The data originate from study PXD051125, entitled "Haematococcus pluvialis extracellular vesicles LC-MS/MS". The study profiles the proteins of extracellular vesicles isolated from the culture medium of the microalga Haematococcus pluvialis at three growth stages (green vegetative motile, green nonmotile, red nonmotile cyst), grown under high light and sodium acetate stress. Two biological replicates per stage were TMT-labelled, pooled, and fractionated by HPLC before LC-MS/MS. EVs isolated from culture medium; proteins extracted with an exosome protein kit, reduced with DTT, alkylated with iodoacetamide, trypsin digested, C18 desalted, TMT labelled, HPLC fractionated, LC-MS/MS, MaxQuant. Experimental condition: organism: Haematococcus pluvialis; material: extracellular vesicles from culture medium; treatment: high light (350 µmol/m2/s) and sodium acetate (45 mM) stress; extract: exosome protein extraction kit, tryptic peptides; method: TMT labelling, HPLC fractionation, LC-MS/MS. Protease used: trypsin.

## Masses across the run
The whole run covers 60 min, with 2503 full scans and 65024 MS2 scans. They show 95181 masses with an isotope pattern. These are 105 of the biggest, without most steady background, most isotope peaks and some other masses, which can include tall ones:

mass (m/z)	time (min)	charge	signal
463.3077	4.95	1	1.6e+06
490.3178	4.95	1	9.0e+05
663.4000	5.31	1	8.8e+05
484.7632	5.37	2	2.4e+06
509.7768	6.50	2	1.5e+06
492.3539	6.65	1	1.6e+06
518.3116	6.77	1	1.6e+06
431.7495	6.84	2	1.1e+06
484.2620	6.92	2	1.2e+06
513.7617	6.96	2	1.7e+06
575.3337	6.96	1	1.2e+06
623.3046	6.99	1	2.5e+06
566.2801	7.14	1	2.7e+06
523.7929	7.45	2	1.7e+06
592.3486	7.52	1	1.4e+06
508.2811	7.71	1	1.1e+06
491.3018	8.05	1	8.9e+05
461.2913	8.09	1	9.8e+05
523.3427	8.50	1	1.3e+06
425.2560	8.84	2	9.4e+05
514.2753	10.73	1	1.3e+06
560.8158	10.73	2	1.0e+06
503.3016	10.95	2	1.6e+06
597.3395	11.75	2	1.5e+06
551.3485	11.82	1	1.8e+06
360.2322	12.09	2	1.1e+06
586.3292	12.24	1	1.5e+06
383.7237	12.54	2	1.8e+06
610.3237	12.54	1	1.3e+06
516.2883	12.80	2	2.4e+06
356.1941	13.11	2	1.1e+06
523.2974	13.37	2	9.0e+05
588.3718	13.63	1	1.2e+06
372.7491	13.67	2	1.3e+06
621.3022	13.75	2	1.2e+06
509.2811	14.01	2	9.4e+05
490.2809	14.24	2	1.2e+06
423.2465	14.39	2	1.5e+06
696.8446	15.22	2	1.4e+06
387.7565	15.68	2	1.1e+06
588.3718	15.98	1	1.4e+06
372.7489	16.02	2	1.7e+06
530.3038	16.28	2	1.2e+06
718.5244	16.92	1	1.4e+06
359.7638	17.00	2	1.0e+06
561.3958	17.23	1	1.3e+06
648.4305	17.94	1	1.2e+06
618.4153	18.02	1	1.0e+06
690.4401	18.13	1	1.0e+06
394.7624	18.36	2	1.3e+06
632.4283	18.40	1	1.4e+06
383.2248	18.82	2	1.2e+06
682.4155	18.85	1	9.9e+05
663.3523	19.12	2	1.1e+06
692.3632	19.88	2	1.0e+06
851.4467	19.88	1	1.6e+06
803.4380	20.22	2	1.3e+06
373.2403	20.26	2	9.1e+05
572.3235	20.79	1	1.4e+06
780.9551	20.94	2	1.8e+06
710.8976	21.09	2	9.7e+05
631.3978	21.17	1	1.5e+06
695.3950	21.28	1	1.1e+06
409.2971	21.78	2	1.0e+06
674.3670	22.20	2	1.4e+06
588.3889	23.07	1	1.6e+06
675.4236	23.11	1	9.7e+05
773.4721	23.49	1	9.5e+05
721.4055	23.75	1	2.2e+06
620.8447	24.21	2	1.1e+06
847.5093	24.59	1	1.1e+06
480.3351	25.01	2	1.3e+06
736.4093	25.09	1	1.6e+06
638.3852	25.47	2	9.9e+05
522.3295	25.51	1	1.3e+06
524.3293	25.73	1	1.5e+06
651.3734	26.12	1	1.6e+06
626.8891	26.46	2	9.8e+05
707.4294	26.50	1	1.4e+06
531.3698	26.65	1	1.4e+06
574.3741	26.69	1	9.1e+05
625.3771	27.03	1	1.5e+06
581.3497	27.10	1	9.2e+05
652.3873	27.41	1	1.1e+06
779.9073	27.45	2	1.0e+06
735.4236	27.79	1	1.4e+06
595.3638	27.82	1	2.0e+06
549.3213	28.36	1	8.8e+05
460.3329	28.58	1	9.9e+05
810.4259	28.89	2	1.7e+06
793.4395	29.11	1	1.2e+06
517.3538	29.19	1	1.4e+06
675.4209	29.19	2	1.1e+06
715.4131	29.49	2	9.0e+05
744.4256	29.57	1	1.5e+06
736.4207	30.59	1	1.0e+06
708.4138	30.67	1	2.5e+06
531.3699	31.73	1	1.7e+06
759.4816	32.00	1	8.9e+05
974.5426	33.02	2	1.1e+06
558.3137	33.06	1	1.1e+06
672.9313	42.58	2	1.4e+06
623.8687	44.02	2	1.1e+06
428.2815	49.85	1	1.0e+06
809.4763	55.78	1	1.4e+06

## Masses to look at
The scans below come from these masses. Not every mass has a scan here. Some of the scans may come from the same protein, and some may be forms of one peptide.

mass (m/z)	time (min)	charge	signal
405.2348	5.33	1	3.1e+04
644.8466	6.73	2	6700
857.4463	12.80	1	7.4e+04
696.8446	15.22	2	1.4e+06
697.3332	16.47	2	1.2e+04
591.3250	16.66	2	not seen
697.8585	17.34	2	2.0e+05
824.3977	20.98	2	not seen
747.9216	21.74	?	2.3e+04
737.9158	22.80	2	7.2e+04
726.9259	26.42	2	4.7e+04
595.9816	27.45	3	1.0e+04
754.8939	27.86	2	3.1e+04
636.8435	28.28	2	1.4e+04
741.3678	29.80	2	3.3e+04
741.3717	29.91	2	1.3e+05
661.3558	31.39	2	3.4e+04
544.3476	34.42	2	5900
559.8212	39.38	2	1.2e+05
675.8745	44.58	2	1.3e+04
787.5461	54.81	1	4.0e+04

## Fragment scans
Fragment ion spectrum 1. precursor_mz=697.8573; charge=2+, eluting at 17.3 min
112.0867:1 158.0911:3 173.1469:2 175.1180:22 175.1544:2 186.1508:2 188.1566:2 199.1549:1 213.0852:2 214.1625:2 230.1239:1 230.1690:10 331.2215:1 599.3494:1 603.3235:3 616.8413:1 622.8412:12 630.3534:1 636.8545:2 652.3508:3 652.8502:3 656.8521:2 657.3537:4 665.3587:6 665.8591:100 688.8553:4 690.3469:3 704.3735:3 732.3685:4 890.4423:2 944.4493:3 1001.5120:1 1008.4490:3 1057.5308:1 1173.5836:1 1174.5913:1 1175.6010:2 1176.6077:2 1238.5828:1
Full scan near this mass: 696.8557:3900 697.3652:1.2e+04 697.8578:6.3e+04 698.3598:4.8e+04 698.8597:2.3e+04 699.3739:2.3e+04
Annotated peaks:
| m/z | ion |
|---|---|
| 112.09 | immonium R-NH3 |
| 158.09 | y1-NH3 |
| 175.12 | y1 |
| 230.17 | cleaved tag |
| 331.22 | b1 |
| 599.35 | y5-CH4SO |
| 603.32 | b4 |
| 665.86 | p-CH4SO 2+ |
| 688.86 | p-H2O 2+ |
| 704.37 | a5 |
| 732.37 | b5 |
| 944.45 | b7-CH4SO |
| 1008.45 | b7 |
| 1057.53 | b8-CH4SO |
Best candidate: (tmt)-TNSAEM(ox)EIVR
Conf.: very high
Could also be: n/a

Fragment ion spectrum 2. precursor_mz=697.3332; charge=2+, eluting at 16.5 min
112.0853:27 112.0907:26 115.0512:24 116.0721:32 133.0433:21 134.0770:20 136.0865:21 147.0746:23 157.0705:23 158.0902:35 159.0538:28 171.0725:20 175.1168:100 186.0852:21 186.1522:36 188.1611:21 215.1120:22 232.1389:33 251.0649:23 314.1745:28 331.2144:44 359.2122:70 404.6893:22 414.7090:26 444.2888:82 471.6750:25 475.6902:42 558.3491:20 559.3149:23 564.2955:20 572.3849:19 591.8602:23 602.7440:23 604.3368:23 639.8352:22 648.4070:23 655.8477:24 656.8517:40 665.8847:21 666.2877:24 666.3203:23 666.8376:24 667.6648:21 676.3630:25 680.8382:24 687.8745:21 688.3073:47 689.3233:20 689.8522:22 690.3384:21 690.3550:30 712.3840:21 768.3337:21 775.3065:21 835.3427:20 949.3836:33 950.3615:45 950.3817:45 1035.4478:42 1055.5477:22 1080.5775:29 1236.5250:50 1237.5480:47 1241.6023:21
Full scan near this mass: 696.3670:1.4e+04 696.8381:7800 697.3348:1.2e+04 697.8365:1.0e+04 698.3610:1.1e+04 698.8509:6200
Annotated peaks:
| m/z | ion |
|---|---|
| 112.09 | immonium R-NH3 |
| 133.04 | immonium C(cam) |
| 158.09 | y1-NH3 |
| 175.12 | y1 |
| 215.11 | y2-NH3 |
| 232.14 | y2 |
| 331.21 | y3 |
| 359.21 | b1 |
| 444.29 | y4 |
| 559.31 | y5 |
| 835.34 | b6 |
| 950.38 | b7 |
| 1035.45 | y10 |
Best candidate: (tmt)-EGC(cam)GSN(deam)DLVGR
Conf.: high
Could also be: n/a

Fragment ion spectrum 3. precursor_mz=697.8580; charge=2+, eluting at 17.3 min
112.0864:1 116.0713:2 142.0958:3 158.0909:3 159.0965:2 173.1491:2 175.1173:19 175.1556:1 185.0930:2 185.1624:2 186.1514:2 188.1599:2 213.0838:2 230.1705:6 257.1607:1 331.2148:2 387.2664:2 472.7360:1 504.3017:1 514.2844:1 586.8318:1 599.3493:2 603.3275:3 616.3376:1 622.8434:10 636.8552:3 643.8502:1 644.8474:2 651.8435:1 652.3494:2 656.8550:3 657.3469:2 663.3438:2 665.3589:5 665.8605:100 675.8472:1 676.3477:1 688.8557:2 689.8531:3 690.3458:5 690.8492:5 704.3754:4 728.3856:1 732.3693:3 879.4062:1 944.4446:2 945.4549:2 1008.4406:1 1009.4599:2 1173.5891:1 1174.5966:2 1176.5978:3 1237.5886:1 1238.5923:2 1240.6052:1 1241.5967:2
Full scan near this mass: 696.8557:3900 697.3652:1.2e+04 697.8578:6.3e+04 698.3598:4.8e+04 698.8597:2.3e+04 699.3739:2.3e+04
The same precursor as scan 1 and at about the same time. Recurring here: scan 1's b1, b4, b5, b7 and y1.
Annotated peaks:
| m/z | ion |
|---|---|
| 112.09 | immonium R-NH3 |
| 158.09 | y1-NH3 |
| 175.12 | y1 |
| 230.17 | cleaved tag |
| 257.16 | y2-NH3 |
| 331.21 | b1 |
| 387.27 | y3 |
| 504.30 | a3 |
| 514.28 | b3-H2O |
| 599.35 | y5-CH4SO |
| 603.33 | b4 |
| 663.34 | y5 |
| 665.86 | p-CH4SO 2+ |
| 688.86 | p-H2O 2+ |
| 704.38 | a5 |
| 728.39 | y6-CH4SO |
| 732.37 | b5 |
| 879.41 | b6 |
| 944.44 | b7-CH4SO |
| 945.45 | b7-CH4SO isotope |
| 1008.44 | b7 |
Best candidate: (tmt)-TNSAEM(ox)EIVR
Conf.: very high
Could also be: n/a

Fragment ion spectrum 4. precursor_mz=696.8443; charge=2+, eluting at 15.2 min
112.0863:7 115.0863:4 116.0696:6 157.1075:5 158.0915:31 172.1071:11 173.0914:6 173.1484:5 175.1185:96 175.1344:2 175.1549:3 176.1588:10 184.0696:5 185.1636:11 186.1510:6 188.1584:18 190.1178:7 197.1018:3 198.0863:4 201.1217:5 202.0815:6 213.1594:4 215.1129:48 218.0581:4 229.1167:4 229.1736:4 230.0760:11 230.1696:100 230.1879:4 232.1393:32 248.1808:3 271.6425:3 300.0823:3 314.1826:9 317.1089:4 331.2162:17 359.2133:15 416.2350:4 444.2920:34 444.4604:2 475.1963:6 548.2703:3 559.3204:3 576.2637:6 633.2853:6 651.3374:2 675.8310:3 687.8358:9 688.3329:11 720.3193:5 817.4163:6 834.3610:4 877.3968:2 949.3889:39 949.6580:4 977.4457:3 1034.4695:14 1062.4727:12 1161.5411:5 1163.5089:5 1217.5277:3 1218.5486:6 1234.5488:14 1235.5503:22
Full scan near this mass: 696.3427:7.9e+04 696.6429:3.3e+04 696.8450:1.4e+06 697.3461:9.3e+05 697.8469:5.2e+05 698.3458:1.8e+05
Compared with scan 2, the neutral mass is about 0.98 Da lighter. The peaks in common include scan 2's b1, y1, y2, y4 and y5. Shifted by that mass: that scan's b6 to 834.36, b7 to 949.39, y10 to 1034.47.
Annotated peaks:
| m/z | ion |
|---|---|
| 112.09 | immonium R-NH3 |
| 157.11 | y1-H2O |
| 158.09 | y1-NH3 |
| 175.12 | y1 |
| 184.07 | int SN-H2O |
| 185.16 | int LV-CO |
| 201.12 | int DL-CO |
| 202.08 | int SN |
| 213.16 | int LV |
| 215.11 | y2-NH3 |
| 218.06 | int GC(cam) |
| 229.12 | int DL |
| 230.08 | int ND |
| 230.17 | cleaved tag |
| 232.14 | y2 |
| 314.18 | y3-NH3 |
| 317.11 | int SND |
| 331.22 | a1 |
| 359.21 | b1 |
| 416.24 | b2 |
| 444.29 | y4 |
| 548.27 | a3 |
| 559.32 | y5 |
| 576.26 | b3 |
| 633.29 | b4 |
| 687.84 | p-H2O 2+ |
| 688.33 | p-NH3 2+ |
| 720.32 | b5 |
| 817.42 | y8 |
| 834.36 | b6 |
| 949.39 | b7 |
| 977.45 | y9 |
| 1034.47 | y10 |
| 1062.47 | b8 |
| 1161.54 | b9 |
Best candidate: (tmt)-EGC(cam)GSNDLVGR
Conf.: very high
Could also be: n/a

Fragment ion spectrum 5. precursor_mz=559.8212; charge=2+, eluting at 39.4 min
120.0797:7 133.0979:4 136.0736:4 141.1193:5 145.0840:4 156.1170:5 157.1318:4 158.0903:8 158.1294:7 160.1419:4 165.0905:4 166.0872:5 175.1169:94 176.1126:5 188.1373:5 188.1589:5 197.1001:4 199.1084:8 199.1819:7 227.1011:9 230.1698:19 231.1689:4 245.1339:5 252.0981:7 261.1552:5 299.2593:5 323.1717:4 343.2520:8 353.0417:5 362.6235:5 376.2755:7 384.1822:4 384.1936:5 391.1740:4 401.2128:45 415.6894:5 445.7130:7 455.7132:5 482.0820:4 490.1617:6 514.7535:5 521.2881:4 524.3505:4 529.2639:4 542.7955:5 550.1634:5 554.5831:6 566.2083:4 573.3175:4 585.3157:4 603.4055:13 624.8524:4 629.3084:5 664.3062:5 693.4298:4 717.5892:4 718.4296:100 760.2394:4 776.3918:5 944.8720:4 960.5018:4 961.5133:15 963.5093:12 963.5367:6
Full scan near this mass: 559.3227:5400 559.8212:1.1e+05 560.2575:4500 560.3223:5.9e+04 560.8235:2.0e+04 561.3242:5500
Annotated peaks: none
Best candidate: no confident match

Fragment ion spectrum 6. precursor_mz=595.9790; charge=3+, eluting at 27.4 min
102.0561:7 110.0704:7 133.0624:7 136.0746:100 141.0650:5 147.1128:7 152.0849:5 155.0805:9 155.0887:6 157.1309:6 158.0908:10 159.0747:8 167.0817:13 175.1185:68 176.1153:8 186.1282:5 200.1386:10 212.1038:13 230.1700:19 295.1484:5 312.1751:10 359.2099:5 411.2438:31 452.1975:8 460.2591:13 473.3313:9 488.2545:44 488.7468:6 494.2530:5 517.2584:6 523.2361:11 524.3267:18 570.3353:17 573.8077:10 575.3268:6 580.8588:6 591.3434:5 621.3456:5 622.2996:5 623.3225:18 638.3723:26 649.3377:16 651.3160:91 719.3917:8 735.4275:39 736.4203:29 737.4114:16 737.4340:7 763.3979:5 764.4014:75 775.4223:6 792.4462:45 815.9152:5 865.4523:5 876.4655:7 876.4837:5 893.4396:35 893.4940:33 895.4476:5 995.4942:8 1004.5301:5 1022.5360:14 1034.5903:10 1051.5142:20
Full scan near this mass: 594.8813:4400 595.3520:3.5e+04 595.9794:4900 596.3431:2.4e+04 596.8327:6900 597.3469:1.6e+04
Annotated peaks:
| m/z | ion |
|---|---|
| 102.06 | immonium E |
| 110.07 | immonium H |
| 136.07 | immonium Y |
| 141.07 | int TG-H2O |
| 155.08 | int GP |
| 158.09 | y1-NH3 |
| 159.07 | int TG |
| 175.12 | y1 |
| 212.10 | int PN |
| 230.17 | cleaved tag |
| 295.15 | y2-NH3 |
| 312.18 | y2 |
| 359.21 | b1 |
| 411.24 | y3 |
| 460.26 | a2 |
| 488.25 | b2 |
| 524.33 | y4 |
| 621.35 | y5-NH3 |
| 623.32 | a3 |
| 638.37 | y5 |
| 651.32 | b3 |
| 735.43 | y6 |
| 764.40 | b4 |
| 775.42 | y7-NH3 |
| 792.45 | y7 |
| 865.45 | a5 |
| 876.47 | y8-NH3 |
| 893.44 | b5 |
| 893.49 | y8 |
| 1004.53 | y9-H2O |
| 1022.54 | y9 |
| 1051.51 | b7 |
Best candidate: (tmt)-EEYLETGPNIVHR
Conf.: very high
Could also be: n/a

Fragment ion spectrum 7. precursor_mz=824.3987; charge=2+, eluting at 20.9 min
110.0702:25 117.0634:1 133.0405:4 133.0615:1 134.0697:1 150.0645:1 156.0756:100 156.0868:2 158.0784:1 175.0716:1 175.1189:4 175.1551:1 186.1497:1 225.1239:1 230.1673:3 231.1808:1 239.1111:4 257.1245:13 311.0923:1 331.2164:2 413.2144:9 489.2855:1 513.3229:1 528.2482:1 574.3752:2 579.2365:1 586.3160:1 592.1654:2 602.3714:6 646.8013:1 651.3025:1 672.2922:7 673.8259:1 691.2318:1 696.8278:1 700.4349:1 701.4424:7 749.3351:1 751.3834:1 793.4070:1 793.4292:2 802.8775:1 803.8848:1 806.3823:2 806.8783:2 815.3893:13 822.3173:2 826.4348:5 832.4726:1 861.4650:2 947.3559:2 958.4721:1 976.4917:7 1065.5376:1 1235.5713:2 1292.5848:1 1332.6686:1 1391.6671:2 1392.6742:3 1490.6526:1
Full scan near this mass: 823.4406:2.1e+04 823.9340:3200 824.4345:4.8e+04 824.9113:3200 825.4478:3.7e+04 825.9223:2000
Annotated peaks:
| m/z | ion |
|---|---|
| 110.07 | immonium H |
| 156.08 | y1 |
| 230.17 | cleaved tag |
| 239.11 | y2-H2O |
| 257.12 | y2 |
| 331.22 | b1 |
| 413.21 | y4 |
| 489.29 | b3 |
| 528.25 | y5 |
| 574.38 | a4 |
| 602.37 | b4 |
| 672.29 | y7 |
| 701.44 | b5 |
| 815.39 | p-H2O 2+ |
| 861.47 | b6 |
| 947.36 | y9 |
| 958.47 | b7-H2O |
| 976.49 | b7 |
| 1235.57 | b10 |
| 1292.58 | b11 |
| 1391.67 | b12 |
| 1392.67 | b12 isotope |
Best candidate: (tmt)-TTGIVC(cam)DSGDGVTH
Conf.: very high
Could also be: n/a

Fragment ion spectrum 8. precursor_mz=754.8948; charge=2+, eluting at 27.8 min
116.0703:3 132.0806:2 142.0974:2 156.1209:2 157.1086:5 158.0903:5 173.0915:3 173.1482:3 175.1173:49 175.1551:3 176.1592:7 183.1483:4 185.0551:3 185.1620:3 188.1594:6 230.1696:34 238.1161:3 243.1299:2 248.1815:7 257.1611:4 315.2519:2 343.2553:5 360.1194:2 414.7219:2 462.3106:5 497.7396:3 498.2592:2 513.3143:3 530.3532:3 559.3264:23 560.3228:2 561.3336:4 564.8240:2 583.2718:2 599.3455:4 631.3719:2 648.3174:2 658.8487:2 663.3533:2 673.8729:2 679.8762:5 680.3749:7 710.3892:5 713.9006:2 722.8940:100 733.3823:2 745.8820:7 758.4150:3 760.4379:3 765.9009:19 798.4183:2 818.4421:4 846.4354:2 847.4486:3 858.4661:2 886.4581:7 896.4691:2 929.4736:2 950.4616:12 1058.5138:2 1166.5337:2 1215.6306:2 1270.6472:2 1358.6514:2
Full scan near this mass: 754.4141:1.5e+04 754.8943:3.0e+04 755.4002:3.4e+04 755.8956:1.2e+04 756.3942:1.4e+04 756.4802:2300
Annotated peaks:
| m/z | ion |
|---|---|
| 157.11 | y1-H2O |
| 158.09 | y1-NH3 |
| 175.12 | y1 |
| 230.17 | cleaved tag |
| 257.16 | y2-NH3 |
| 343.26 | b1 |
| 559.33 | b3 |
| 599.35 | y5-CH4SO |
| 663.35 | y5 |
| 722.89 | p-CH4SO 2+ |
| 745.88 | p-H2O 2+ |
| 818.44 | a6 |
| 846.44 | b6 |
| 886.46 | y8-CH4SO |
| 929.47 | b7-CH4SO |
| 950.46 | y8 |
| 1058.51 | b8-CH4SO |
| 1166.53 | y10 |
Best candidate: (tmt)-LTN(deam)SAEM(ox)EIVR
Conf.: very low
Could also be: n/a

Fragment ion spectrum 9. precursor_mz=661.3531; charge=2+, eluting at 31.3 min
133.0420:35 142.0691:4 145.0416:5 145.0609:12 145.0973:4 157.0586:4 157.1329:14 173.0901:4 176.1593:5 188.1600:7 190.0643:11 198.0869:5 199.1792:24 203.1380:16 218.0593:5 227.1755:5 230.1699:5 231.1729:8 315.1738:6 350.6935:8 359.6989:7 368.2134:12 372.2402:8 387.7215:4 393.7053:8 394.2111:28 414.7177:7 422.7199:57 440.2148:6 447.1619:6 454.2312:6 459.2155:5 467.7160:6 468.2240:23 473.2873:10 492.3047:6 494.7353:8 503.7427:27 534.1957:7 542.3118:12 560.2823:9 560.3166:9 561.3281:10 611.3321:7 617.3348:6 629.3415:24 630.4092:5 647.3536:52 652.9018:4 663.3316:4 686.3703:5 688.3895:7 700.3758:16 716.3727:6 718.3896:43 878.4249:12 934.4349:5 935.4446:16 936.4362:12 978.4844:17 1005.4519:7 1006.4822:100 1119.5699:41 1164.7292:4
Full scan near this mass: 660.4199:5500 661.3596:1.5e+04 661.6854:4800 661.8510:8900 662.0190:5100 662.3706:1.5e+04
Annotated peaks:
| m/z | ion |
|---|---|
| 133.04 | immonium C(cam) |
| 145.10 | int AT-CO |
| 173.09 | int AT |
| 190.06 | int C(cam)G-CO |
| 199.18 | int LI-CO |
| 203.14 | y2 |
| 218.06 | int C(cam)G |
| 227.18 | int LI |
| 230.17 | cleaved tag |
| 372.24 | b2 |
| 473.29 | b3 |
| 542.31 | b4-H2O |
| 560.32 | b4 |
| 629.34 | b5-H2O |
| 647.35 | b5 |
| 700.38 | b6-H2O |
| 718.39 | b6 |
| 878.42 | b7 |
| 935.44 | b8 |
| 978.48 | a9 |
| 1006.48 | b9 |
| 1119.57 | b10 |
Best candidate: (tmt)-AATSSAC(cam)GALIA
Conf.: very high
Could also be: n/a

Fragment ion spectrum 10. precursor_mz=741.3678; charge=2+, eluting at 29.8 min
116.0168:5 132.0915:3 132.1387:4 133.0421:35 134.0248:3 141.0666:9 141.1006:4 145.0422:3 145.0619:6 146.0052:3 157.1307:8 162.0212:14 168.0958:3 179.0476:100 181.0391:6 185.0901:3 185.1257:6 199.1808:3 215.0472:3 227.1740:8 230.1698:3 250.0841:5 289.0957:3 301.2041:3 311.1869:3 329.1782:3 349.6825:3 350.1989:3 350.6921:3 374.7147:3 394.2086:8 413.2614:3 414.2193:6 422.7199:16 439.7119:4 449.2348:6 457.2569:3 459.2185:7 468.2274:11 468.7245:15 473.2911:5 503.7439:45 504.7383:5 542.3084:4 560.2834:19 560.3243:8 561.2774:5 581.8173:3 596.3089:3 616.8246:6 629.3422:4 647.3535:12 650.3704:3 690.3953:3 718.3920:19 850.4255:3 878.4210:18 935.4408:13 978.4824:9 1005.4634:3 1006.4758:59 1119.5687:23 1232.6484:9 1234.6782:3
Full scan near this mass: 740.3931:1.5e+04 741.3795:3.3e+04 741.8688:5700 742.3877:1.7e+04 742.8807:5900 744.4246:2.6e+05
Compared with scan 9, the neutral mass is about 160.03 Da heavier. Recurring here: that scan's b3, b4, b5, b6, b7, b8, b9 and b10.
Annotated peaks:
| m/z | ion |
|---|---|
| 133.04 | immonium C(cam) |
| 179.05 | y1 |
| 185.13 | int AL |
| 199.18 | int LI-CO |
| 227.17 | int LI |
| 230.17 | cleaved tag |
| 250.08 | y2 |
| 289.10 | int AC(cam)G |
| 301.20 | b1 |
| 473.29 | b3 |
| 542.31 | b4-H2O |
| 560.32 | b4 |
| 629.34 | b5-H2O |
| 647.35 | b5 |
| 690.40 | a6 |
| 718.39 | b6 |
| 850.43 | a7 |
| 878.42 | b7 |
| 935.44 | b8 |
| 978.48 | a9 |
| 1006.48 | b9 |
| 1119.57 | b10 |
| 1232.65 | b11 |
Best candidate: (tmt)-AATSSAC(cam)GALIAC(cam)
Conf.: very high
Could also be: n/a

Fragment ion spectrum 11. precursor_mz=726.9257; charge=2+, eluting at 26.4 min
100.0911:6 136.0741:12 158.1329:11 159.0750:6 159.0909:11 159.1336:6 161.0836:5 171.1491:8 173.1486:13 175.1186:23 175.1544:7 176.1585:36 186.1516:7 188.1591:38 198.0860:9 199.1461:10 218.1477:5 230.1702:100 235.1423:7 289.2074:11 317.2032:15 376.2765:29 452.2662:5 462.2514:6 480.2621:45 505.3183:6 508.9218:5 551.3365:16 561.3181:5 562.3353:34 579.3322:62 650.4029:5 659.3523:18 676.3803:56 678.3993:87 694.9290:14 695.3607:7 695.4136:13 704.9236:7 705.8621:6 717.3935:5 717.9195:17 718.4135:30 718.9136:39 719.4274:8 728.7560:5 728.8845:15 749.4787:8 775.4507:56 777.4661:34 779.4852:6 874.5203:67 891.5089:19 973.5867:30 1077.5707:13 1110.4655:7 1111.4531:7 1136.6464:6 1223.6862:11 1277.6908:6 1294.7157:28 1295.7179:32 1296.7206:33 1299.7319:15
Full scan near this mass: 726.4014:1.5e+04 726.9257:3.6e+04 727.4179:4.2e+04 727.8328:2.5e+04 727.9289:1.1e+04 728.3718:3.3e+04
Annotated peaks:
| m/z | ion |
|---|---|
| 136.07 | immonium Y |
| 230.17 | cleaved tag |
| 289.21 | a1 |
| 317.20 | b1 |
| 376.28 | y1 |
| 452.27 | a2 |
| 462.25 | b2-H2O |
| 480.26 | b2 |
| 505.32 | y2 |
| 551.34 | a3 |
| 561.32 | b3-H2O |
| 562.34 | y3 |
| 579.33 | b3 |
| 650.40 | a4 |
| 659.35 | y4-NH3 |
| 676.38 | y4 |
| 678.40 | b4 |
| 717.92 | p-H2O 2+ |
| 718.41 | p-NH3 2+ |
| 718.91 | p-NH3 2+ isotope |
| 749.48 | a5 |
| 775.45 | y5 |
| 777.47 | b5 |
| 874.52 | y6 |
| 891.51 | b6 |
| 973.59 | y7 |
| 1077.57 | b8 |
| 1136.65 | y8 |
Best candidate: (tmt)-SYVVVNGEK(tmt)
Conf.: very high
Could also be: n/a

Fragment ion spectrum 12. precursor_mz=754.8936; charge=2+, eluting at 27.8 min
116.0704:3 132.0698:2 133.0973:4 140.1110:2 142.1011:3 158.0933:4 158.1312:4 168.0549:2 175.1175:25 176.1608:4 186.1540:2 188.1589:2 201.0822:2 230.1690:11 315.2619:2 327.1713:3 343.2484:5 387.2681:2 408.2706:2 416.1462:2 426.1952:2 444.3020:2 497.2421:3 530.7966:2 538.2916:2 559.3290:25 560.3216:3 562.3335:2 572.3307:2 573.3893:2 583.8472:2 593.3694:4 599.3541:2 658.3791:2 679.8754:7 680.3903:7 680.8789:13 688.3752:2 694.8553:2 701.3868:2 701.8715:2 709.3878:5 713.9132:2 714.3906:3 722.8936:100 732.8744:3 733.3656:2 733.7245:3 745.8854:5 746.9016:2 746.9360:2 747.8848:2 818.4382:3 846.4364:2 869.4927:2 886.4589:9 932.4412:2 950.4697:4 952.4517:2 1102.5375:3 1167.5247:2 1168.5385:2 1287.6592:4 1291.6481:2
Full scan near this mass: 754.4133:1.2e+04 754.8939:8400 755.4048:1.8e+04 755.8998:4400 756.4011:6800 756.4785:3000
Relative to scan 3, this peptide measures about 114.07 Da heavier. Recurring here: that scan's y1 and y3. Moved by the same mass: scan 3's b5 to 846.44 (b6 here).
Annotated peaks:
| m/z | ion |
|---|---|
| 158.09 | y1-NH3 |
| 175.12 | y1 |
| 230.17 | cleaved tag |
| 315.26 | a1 |
| 343.25 | b1 |
| 387.27 | y3 |
| 444.30 | b2 |
| 559.33 | b3 |
| 722.89 | p-CH4SO 2+ |
| 745.89 | p-H2O 2+ |
| 818.44 | a6 |
| 846.44 | b6 |
| 886.46 | y8-CH4SO |
| 932.44 | y8-H2O |
| 950.47 | y8 |
| 1102.54 | y10-CH4SO |
Best candidate: (tmt)-LTN(deam)SAEM(ox)EIVR
Conf.: very high
Could also be: n/a

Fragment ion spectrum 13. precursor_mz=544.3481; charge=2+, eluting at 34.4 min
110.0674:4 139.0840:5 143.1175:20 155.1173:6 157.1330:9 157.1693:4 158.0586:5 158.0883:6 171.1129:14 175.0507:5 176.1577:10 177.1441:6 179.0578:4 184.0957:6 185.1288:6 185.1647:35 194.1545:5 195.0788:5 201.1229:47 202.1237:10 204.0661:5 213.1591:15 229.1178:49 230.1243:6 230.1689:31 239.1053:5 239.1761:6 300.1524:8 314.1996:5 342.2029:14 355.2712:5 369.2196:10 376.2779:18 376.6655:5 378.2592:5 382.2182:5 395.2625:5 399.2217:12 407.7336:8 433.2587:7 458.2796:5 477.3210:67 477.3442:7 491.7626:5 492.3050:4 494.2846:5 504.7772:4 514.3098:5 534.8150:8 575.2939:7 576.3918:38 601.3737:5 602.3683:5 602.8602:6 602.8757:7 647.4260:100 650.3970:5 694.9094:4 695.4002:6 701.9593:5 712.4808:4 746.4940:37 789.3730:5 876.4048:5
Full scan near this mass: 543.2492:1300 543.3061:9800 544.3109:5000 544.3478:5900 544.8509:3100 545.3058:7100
Annotated peaks:
| m/z | ion |
|---|---|
| 143.12 | int VA-CO |
| 171.11 | int VA |
| 185.16 | int LV-CO |
| 201.12 | a2 |
| 202.12 | a2 isotope |
| 213.16 | int LV |
| 229.12 | b2 |
| 230.17 | cleaved tag |
| 342.20 | b3 |
| 376.28 | y1 |
| 399.22 | int DLVA |
| 477.32 | y2 |
| 576.39 | y3 |
| 647.43 | y4 |
| 746.49 | y5 |
Best candidate: LDLVAVTK(tmt)
Conf.: very high
Could also be: n/a

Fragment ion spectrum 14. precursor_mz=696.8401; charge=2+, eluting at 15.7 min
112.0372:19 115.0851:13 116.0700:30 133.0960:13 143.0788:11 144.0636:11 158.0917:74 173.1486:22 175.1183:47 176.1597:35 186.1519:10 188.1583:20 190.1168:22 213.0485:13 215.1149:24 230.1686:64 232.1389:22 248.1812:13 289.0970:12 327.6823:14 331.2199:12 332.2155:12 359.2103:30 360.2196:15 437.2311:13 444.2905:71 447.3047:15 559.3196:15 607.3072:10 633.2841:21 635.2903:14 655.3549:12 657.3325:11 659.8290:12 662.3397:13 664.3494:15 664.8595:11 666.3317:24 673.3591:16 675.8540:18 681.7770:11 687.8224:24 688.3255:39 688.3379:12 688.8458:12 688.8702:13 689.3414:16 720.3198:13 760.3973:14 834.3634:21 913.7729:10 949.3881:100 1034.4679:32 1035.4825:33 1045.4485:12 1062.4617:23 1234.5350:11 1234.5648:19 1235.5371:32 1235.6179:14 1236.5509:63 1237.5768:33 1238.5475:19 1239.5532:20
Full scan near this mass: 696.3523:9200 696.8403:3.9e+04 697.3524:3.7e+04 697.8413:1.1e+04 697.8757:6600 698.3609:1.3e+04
The same precursor as scan 4 and at about the same time. Shared peaks include that scan's b6, b7, b8, y1, y2, y4, y5 and y10.
Annotated peaks:
| m/z | ion |
|---|---|
| 158.09 | y1-NH3 |
| 175.12 | y1 |
| 215.11 | y2-NH3 |
| 230.17 | cleaved tag |
| 232.14 | y2 |
| 331.22 | a1 |
| 359.21 | b1 |
| 444.29 | y4 |
| 559.32 | y5 |
| 633.28 | b4 |
| 655.35 | y6-H2O |
| 673.36 | y6 |
| 687.82 | p-H2O 2+ |
| 688.33 | p-NH3 2+ |
| 720.32 | b5 |
| 760.40 | y7 |
| 834.36 | b6 |
| 949.39 | b7 |
| 1034.47 | y10 |
| 1045.45 | b8-NH3 |
| 1062.46 | b8 |
Best candidate: (tmt)-EGC(cam)GSNDLVGR
Conf.: very high
Could also be: n/a

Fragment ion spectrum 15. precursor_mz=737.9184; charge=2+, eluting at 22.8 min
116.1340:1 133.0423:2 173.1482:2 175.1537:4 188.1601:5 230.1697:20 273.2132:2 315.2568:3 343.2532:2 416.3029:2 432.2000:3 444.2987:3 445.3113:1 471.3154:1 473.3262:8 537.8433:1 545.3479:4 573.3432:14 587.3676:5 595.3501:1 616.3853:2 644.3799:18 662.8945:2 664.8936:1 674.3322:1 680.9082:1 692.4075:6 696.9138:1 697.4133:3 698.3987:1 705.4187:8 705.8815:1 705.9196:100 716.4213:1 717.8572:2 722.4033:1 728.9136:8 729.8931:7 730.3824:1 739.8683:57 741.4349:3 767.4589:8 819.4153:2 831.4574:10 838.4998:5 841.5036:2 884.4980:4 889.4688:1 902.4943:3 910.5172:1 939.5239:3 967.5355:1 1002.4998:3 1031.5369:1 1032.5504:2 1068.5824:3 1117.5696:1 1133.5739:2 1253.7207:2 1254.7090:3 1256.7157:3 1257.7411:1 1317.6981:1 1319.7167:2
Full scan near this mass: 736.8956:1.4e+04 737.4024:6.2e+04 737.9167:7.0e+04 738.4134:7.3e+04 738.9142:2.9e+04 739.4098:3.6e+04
Annotated peaks:
| m/z | ion |
|---|---|
| 230.17 | cleaved tag |
| 315.26 | a1 |
| 343.25 | b1 |
| 416.30 | a2 |
| 444.30 | b2 |
| 473.33 | y2 |
| 545.35 | a3 |
| 573.34 | b3 |
| 587.37 | y3 |
| 616.39 | a4 |
| 644.38 | b4 |
| 705.92 | p-CH4SO 2+ |
| 728.91 | p-H2O 2+ |
| 741.43 | b5 |
| 767.46 | y5-CH4SO |
| 831.46 | y5 |
| 838.50 | y6-CH4SO |
| 902.49 | y6 |
| 967.54 | y7-CH4SO |
| 1031.54 | y7 |
| 1068.58 | y8-CH4SO |
Best candidate: (tmt)-LTEAPM(ox)NPK(tmt)
Conf.: very high
Could also be: n/a

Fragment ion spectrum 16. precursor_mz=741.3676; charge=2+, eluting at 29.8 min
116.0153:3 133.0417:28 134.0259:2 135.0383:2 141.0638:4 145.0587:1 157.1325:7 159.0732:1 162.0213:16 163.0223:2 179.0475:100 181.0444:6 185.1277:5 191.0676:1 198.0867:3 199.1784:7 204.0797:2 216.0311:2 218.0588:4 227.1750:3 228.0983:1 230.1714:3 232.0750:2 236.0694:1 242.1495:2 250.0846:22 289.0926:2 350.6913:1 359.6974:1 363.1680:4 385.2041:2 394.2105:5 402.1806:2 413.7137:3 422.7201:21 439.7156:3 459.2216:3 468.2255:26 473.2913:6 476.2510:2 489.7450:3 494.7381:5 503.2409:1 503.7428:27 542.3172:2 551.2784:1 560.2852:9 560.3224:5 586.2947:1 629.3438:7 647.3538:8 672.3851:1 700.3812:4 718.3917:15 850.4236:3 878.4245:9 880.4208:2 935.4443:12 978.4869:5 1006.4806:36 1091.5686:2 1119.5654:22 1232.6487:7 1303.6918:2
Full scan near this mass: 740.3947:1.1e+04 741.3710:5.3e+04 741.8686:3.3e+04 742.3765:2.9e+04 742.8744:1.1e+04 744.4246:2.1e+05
Same precursor as scan 10 and at about the same time. Shared peaks include that scan's b6, b7, b8, b9, b10, b11, y1 and y2.
Annotated peaks:
| m/z | ion |
|---|---|
| 133.04 | immonium C(cam) |
| 157.13 | int AL-CO |
| 179.05 | y1 |
| 185.13 | int AL |
| 199.18 | int LI-CO |
| 218.06 | int C(cam)G |
| 227.18 | int LI |
| 230.17 | cleaved tag |
| 232.08 | y2-H2O |
| 242.15 | int GAL |
| 250.08 | y2 |
| 363.17 | y3 |
| 402.18 | int C(cam)GAL |
| 473.29 | b3 |
| 476.25 | y4 |
| 542.32 | b4-H2O |
| 560.32 | b4 |
| 629.34 | b5-H2O |
| 647.35 | b5 |
| 700.38 | b6-H2O |
| 718.39 | b6 |
| 850.42 | a7 |
| 878.42 | b7 |
| 935.44 | b8 |
| 978.49 | a9 |
| 1006.48 | b9 |
| 1091.57 | a10 |
| 1119.57 | b10 |
| 1232.65 | b11 |
| 1303.69 | b12 |
Best candidate: (tmt)-AATSSAC(cam)GALIAC(cam)
Conf.: very high
Could also be: n/a

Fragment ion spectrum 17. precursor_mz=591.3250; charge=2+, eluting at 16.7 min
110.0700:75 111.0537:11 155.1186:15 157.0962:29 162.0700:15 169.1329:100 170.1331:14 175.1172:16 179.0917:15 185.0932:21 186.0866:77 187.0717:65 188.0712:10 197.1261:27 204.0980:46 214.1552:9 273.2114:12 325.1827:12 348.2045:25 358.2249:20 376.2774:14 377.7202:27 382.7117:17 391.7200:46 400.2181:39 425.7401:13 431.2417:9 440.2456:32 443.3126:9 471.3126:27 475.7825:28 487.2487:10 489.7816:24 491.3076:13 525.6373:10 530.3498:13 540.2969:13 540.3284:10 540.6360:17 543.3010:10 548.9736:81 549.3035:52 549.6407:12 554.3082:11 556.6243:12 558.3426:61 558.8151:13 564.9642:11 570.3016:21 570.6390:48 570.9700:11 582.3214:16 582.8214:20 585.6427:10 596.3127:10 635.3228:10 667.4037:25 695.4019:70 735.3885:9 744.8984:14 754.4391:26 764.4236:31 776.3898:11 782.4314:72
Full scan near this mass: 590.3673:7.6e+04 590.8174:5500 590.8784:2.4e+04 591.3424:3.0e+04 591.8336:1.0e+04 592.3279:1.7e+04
Annotated peaks:
| m/z | ion |
|---|---|
| 110.07 | immonium H |
| 157.10 | int SP-CO |
| 169.13 | int PV-CO |
| 185.09 | int SP |
| 186.09 | y2-H2O |
| 187.07 | y2-NH3 |
| 197.13 | int PV |
| 204.10 | y2 |
| 273.21 | a1 |
| 348.20 | b5 2+ |
| 358.22 | b2 |
| 382.71 | b6-H2O 2+ |
| 391.72 | b6 2+ |
| 400.22 | y4 |
| 431.24 | b7-H2O 2+ |
| 440.25 | b7 2+ |
| 443.31 | a3 |
| 471.31 | b3 |
| 487.25 | y5 |
| 489.78 | b8 2+ |
| 530.35 | a4 |
| 540.33 | b4-H2O |
| 558.34 | b4 |
| 582.32 | p-H2O 2+ |
| 582.82 | p-H2O 2+ isotope |
| 667.40 | a5 |
| 695.40 | b5 |
| 754.44 | a6 |
| 764.42 | b6-H2O |
| 782.43 | b6 |
Best candidate: (tmt)-AGLSHSPVQG
Conf.: very high
Could also be: n/a

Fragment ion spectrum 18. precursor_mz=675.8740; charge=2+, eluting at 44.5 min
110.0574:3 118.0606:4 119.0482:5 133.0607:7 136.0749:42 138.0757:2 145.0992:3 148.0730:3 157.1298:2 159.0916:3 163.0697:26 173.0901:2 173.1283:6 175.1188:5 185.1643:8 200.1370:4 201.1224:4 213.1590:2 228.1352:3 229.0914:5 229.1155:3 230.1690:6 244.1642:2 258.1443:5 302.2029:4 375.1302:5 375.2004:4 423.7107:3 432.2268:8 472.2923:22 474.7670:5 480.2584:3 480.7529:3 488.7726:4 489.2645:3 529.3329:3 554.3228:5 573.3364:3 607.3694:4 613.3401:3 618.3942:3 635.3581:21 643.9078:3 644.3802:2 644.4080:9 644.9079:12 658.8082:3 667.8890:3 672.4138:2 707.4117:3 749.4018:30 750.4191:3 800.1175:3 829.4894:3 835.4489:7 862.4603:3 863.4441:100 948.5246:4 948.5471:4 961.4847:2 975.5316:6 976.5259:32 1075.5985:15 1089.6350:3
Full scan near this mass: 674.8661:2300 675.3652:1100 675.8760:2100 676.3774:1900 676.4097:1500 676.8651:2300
Annotated peaks:
| m/z | ion |
|---|---|
| 136.07 | immonium Y |
| 163.07 | y2 |
| 173.13 | int LS-CO |
| 185.16 | int IV-CO |
| 200.14 | int NI-CO |
| 201.12 | int LS |
| 213.16 | int IV |
| 228.14 | int NI |
| 229.09 | int NN |
| 230.17 | cleaved tag |
| 258.14 | y3-H2O |
| 472.29 | b2 |
| 607.37 | a3 |
| 635.36 | b3 |
| 749.40 | b4 |
| 835.45 | a5 |
| 863.44 | b5 |
| 976.53 | b6 |
| 1075.60 | b7 |
Best candidate: (tmt)-ELYNNIVLSG
Conf.: very high
Could also be: n/a

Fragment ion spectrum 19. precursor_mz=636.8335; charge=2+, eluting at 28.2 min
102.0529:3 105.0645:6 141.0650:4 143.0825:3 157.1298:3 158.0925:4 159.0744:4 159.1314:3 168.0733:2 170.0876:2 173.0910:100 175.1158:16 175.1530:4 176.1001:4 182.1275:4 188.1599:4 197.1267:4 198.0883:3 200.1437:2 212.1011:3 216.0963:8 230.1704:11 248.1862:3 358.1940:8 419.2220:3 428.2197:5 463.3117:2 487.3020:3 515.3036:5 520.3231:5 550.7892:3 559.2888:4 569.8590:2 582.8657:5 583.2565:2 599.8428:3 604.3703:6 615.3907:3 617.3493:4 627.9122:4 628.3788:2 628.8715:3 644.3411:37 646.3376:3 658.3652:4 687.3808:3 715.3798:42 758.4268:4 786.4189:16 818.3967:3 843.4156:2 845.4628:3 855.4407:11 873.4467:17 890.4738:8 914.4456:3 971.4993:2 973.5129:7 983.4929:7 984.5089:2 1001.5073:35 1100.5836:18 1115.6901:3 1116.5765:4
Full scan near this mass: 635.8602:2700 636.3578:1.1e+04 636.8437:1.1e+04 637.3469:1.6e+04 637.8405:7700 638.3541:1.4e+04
Annotated peaks:
| m/z | ion |
|---|---|
| 141.07 | int AS-H2O |
| 143.08 | int AA |
| 159.07 | int AS |
| 173.09 | y2 |
| 197.13 | int VP |
| 198.09 | int SQ-H2O |
| 216.10 | int SQ |
| 230.17 | cleaved tag |
| 487.30 | a3 |
| 515.30 | b3 |
| 644.34 | b4 |
| 687.38 | a5 |
| 715.38 | b5 |
| 758.43 | a6 |
| 786.42 | b6 |
| 855.44 | b7-H2O |
| 873.45 | b7 |
| 973.51 | a8 |
| 983.49 | b8-H2O |
| 1001.51 | b8 |
| 1100.58 | b9 |
Best candidate: (tmt)-DGLEAASQVPG
Conf.: very high
Could also be: n/a

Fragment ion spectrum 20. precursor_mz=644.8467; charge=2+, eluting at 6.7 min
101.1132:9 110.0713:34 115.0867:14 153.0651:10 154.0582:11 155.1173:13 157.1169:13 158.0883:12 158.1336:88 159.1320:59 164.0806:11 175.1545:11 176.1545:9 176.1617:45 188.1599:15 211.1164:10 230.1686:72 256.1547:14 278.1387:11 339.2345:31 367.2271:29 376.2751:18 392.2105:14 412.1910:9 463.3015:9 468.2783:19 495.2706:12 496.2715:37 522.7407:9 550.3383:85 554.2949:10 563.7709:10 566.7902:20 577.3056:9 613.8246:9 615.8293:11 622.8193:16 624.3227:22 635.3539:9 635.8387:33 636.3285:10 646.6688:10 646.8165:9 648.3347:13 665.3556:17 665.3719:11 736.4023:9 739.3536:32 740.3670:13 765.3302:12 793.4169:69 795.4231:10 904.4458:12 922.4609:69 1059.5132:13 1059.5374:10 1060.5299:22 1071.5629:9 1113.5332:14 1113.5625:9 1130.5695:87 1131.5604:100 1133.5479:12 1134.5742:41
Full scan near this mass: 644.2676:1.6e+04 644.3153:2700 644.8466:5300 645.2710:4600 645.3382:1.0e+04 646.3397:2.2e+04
Annotated peaks:
| m/z | ion |
|---|---|
| 110.07 | immonium H |
| 230.17 | cleaved tag |
| 339.23 | a1 |
| 367.23 | b1 |
| 376.28 | y1 |
| 463.30 | y2 |
| 468.28 | a2 |
| 496.27 | b2 |
| 550.34 | y3 |
| 624.32 | b4 |
| 635.84 | p-H2O 2+ |
| 636.33 | p-NH3 2+ |
| 648.33 | y4-NH3 |
| 665.37 | y4 |
| 736.40 | y5 |
| 739.35 | b5 |
| 793.42 | y6 |
| 904.45 | y7-H2O |
| 922.46 | y7 |
Best candidate: (tmt)-HEGADSSK(tmt)
Conf.: very high
Could also be: n/a

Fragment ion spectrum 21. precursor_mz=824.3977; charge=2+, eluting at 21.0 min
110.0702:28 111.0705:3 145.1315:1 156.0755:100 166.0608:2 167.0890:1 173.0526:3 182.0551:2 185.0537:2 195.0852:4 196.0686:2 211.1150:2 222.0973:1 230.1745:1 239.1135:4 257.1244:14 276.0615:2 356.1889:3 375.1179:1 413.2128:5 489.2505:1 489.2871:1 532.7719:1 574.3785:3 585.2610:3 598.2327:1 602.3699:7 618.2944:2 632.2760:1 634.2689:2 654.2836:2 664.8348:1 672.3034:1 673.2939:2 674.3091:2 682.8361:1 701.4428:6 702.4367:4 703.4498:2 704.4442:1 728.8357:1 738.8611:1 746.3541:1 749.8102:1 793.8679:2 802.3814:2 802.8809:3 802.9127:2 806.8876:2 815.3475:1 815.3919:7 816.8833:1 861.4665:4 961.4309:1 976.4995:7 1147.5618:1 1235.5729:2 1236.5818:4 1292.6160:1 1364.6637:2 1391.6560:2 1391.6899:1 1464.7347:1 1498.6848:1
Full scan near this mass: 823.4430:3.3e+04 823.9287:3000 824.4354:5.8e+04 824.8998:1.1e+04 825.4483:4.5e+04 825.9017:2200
Same precursor as scan 7 and at about the same time. Recurring here: scan 7's b6, b7, b10, b12, y1, y2, y4 and y7.
Annotated peaks:
| m/z | ion |
|---|---|
| 110.07 | immonium H |
| 156.08 | y1 |
| 239.11 | y2-H2O |
| 257.12 | y2 |
| 356.19 | y3 |
| 413.21 | y4 |
| 489.29 | b3 |
| 574.38 | a4 |
| 585.26 | y6 |
| 602.37 | b4 |
| 654.28 | y7-H2O |
| 672.30 | y7 |
| 701.44 | b5 |
| 815.39 | p-H2O 2+ |
| 861.47 | b6 |
| 976.50 | b7 |
| 1235.57 | b10 |
| 1292.62 | b11 |
| 1391.66 | b12 |
Best candidate: (tmt)-TTGIVC(cam)DSGDGVTH
Conf.: very high
Could also be: n/a

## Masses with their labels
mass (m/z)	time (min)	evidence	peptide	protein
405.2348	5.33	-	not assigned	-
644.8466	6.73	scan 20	(tmt)-HEGADSSK(tmt)	Low-CO2 inducible (A0A6A0A3Y4)
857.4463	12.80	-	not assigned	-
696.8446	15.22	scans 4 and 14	(tmt)-EGC(cam)GSNDLVGR	Low-CO2 inducible (A0A6A0A3Y4)
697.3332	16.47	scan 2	(tmt)-EGC(cam)GSN(deam)DLVGR	Low-CO2 inducible (A0A6A0A3Y4)
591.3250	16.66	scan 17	(tmt)-AGLSHSPVQG	Low-CO2 inducible (A0A6A0A3Y4)
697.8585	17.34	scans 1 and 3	(tmt)-TNSAEM(ox)EIVR	Actin (A0A699Y915)
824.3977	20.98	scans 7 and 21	(tmt)-TTGIVC(cam)DSGDGVTH	Actin (A0A699Y915)
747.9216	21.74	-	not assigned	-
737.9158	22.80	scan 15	(tmt)-LTEAPM(ox)NPK(tmt)	Actin (A0A699Y915)
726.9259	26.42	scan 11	(tmt)-SYVVVNGEK(tmt)	Low-CO2 inducible (A0A6A0A3Y4)
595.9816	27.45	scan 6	(tmt)-EEYLETGPNIVHR	Actin (A0A699Y915)
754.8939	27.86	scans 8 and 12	(tmt)-LTN(deam)SAEM(ox)EIVR	Actin (A0A699Y915)
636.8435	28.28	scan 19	(tmt)-DGLEAASQVPG	Low-CO2 inducible (A0A6A0A3Y4)
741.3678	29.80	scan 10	(tmt)-AATSSAC(cam)GALIAC(cam)	Low-CO2 inducible (A0A6A0A3Y4)
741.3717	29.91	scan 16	(tmt)-AATSSAC(cam)GALIAC(cam)	Low-CO2 inducible (A0A6A0A3Y4)
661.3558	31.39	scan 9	(tmt)-AATSSAC(cam)GALIA	Low-CO2 inducible (A0A6A0A3Y4)
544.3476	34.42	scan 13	LDLVAVTK(tmt)	Low-CO2 inducible (A0A6A0A3Y4)
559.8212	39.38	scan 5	not assigned	-
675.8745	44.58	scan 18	(tmt)-ELYNNIVLSG	Actin (A0A699Y915)
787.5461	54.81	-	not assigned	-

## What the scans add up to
- Scans 1, 3, 6, 7, 12, 15, 18 and 21: 6 peptides of Actin (HaLaN_01339, A0A699Y915, Haematococcus lacustris). These scans cover residues 24-32, 67-80, 119-129, 185-194 and 253-265 of its 268 residues. Scan 8 may belong here too.
- Scans 2, 4, 9, 10, 11, 13, 14, 16, 17, 19 and 20: 8 peptides of Low-CO2 inducible (HaLaN_25860, A0A6A0A3Y4, Haematococcus lacustris). These scans cover residues 82-92, 179-188, 218-230, 237-247, 269-284 and 340-348 of its 457 residues.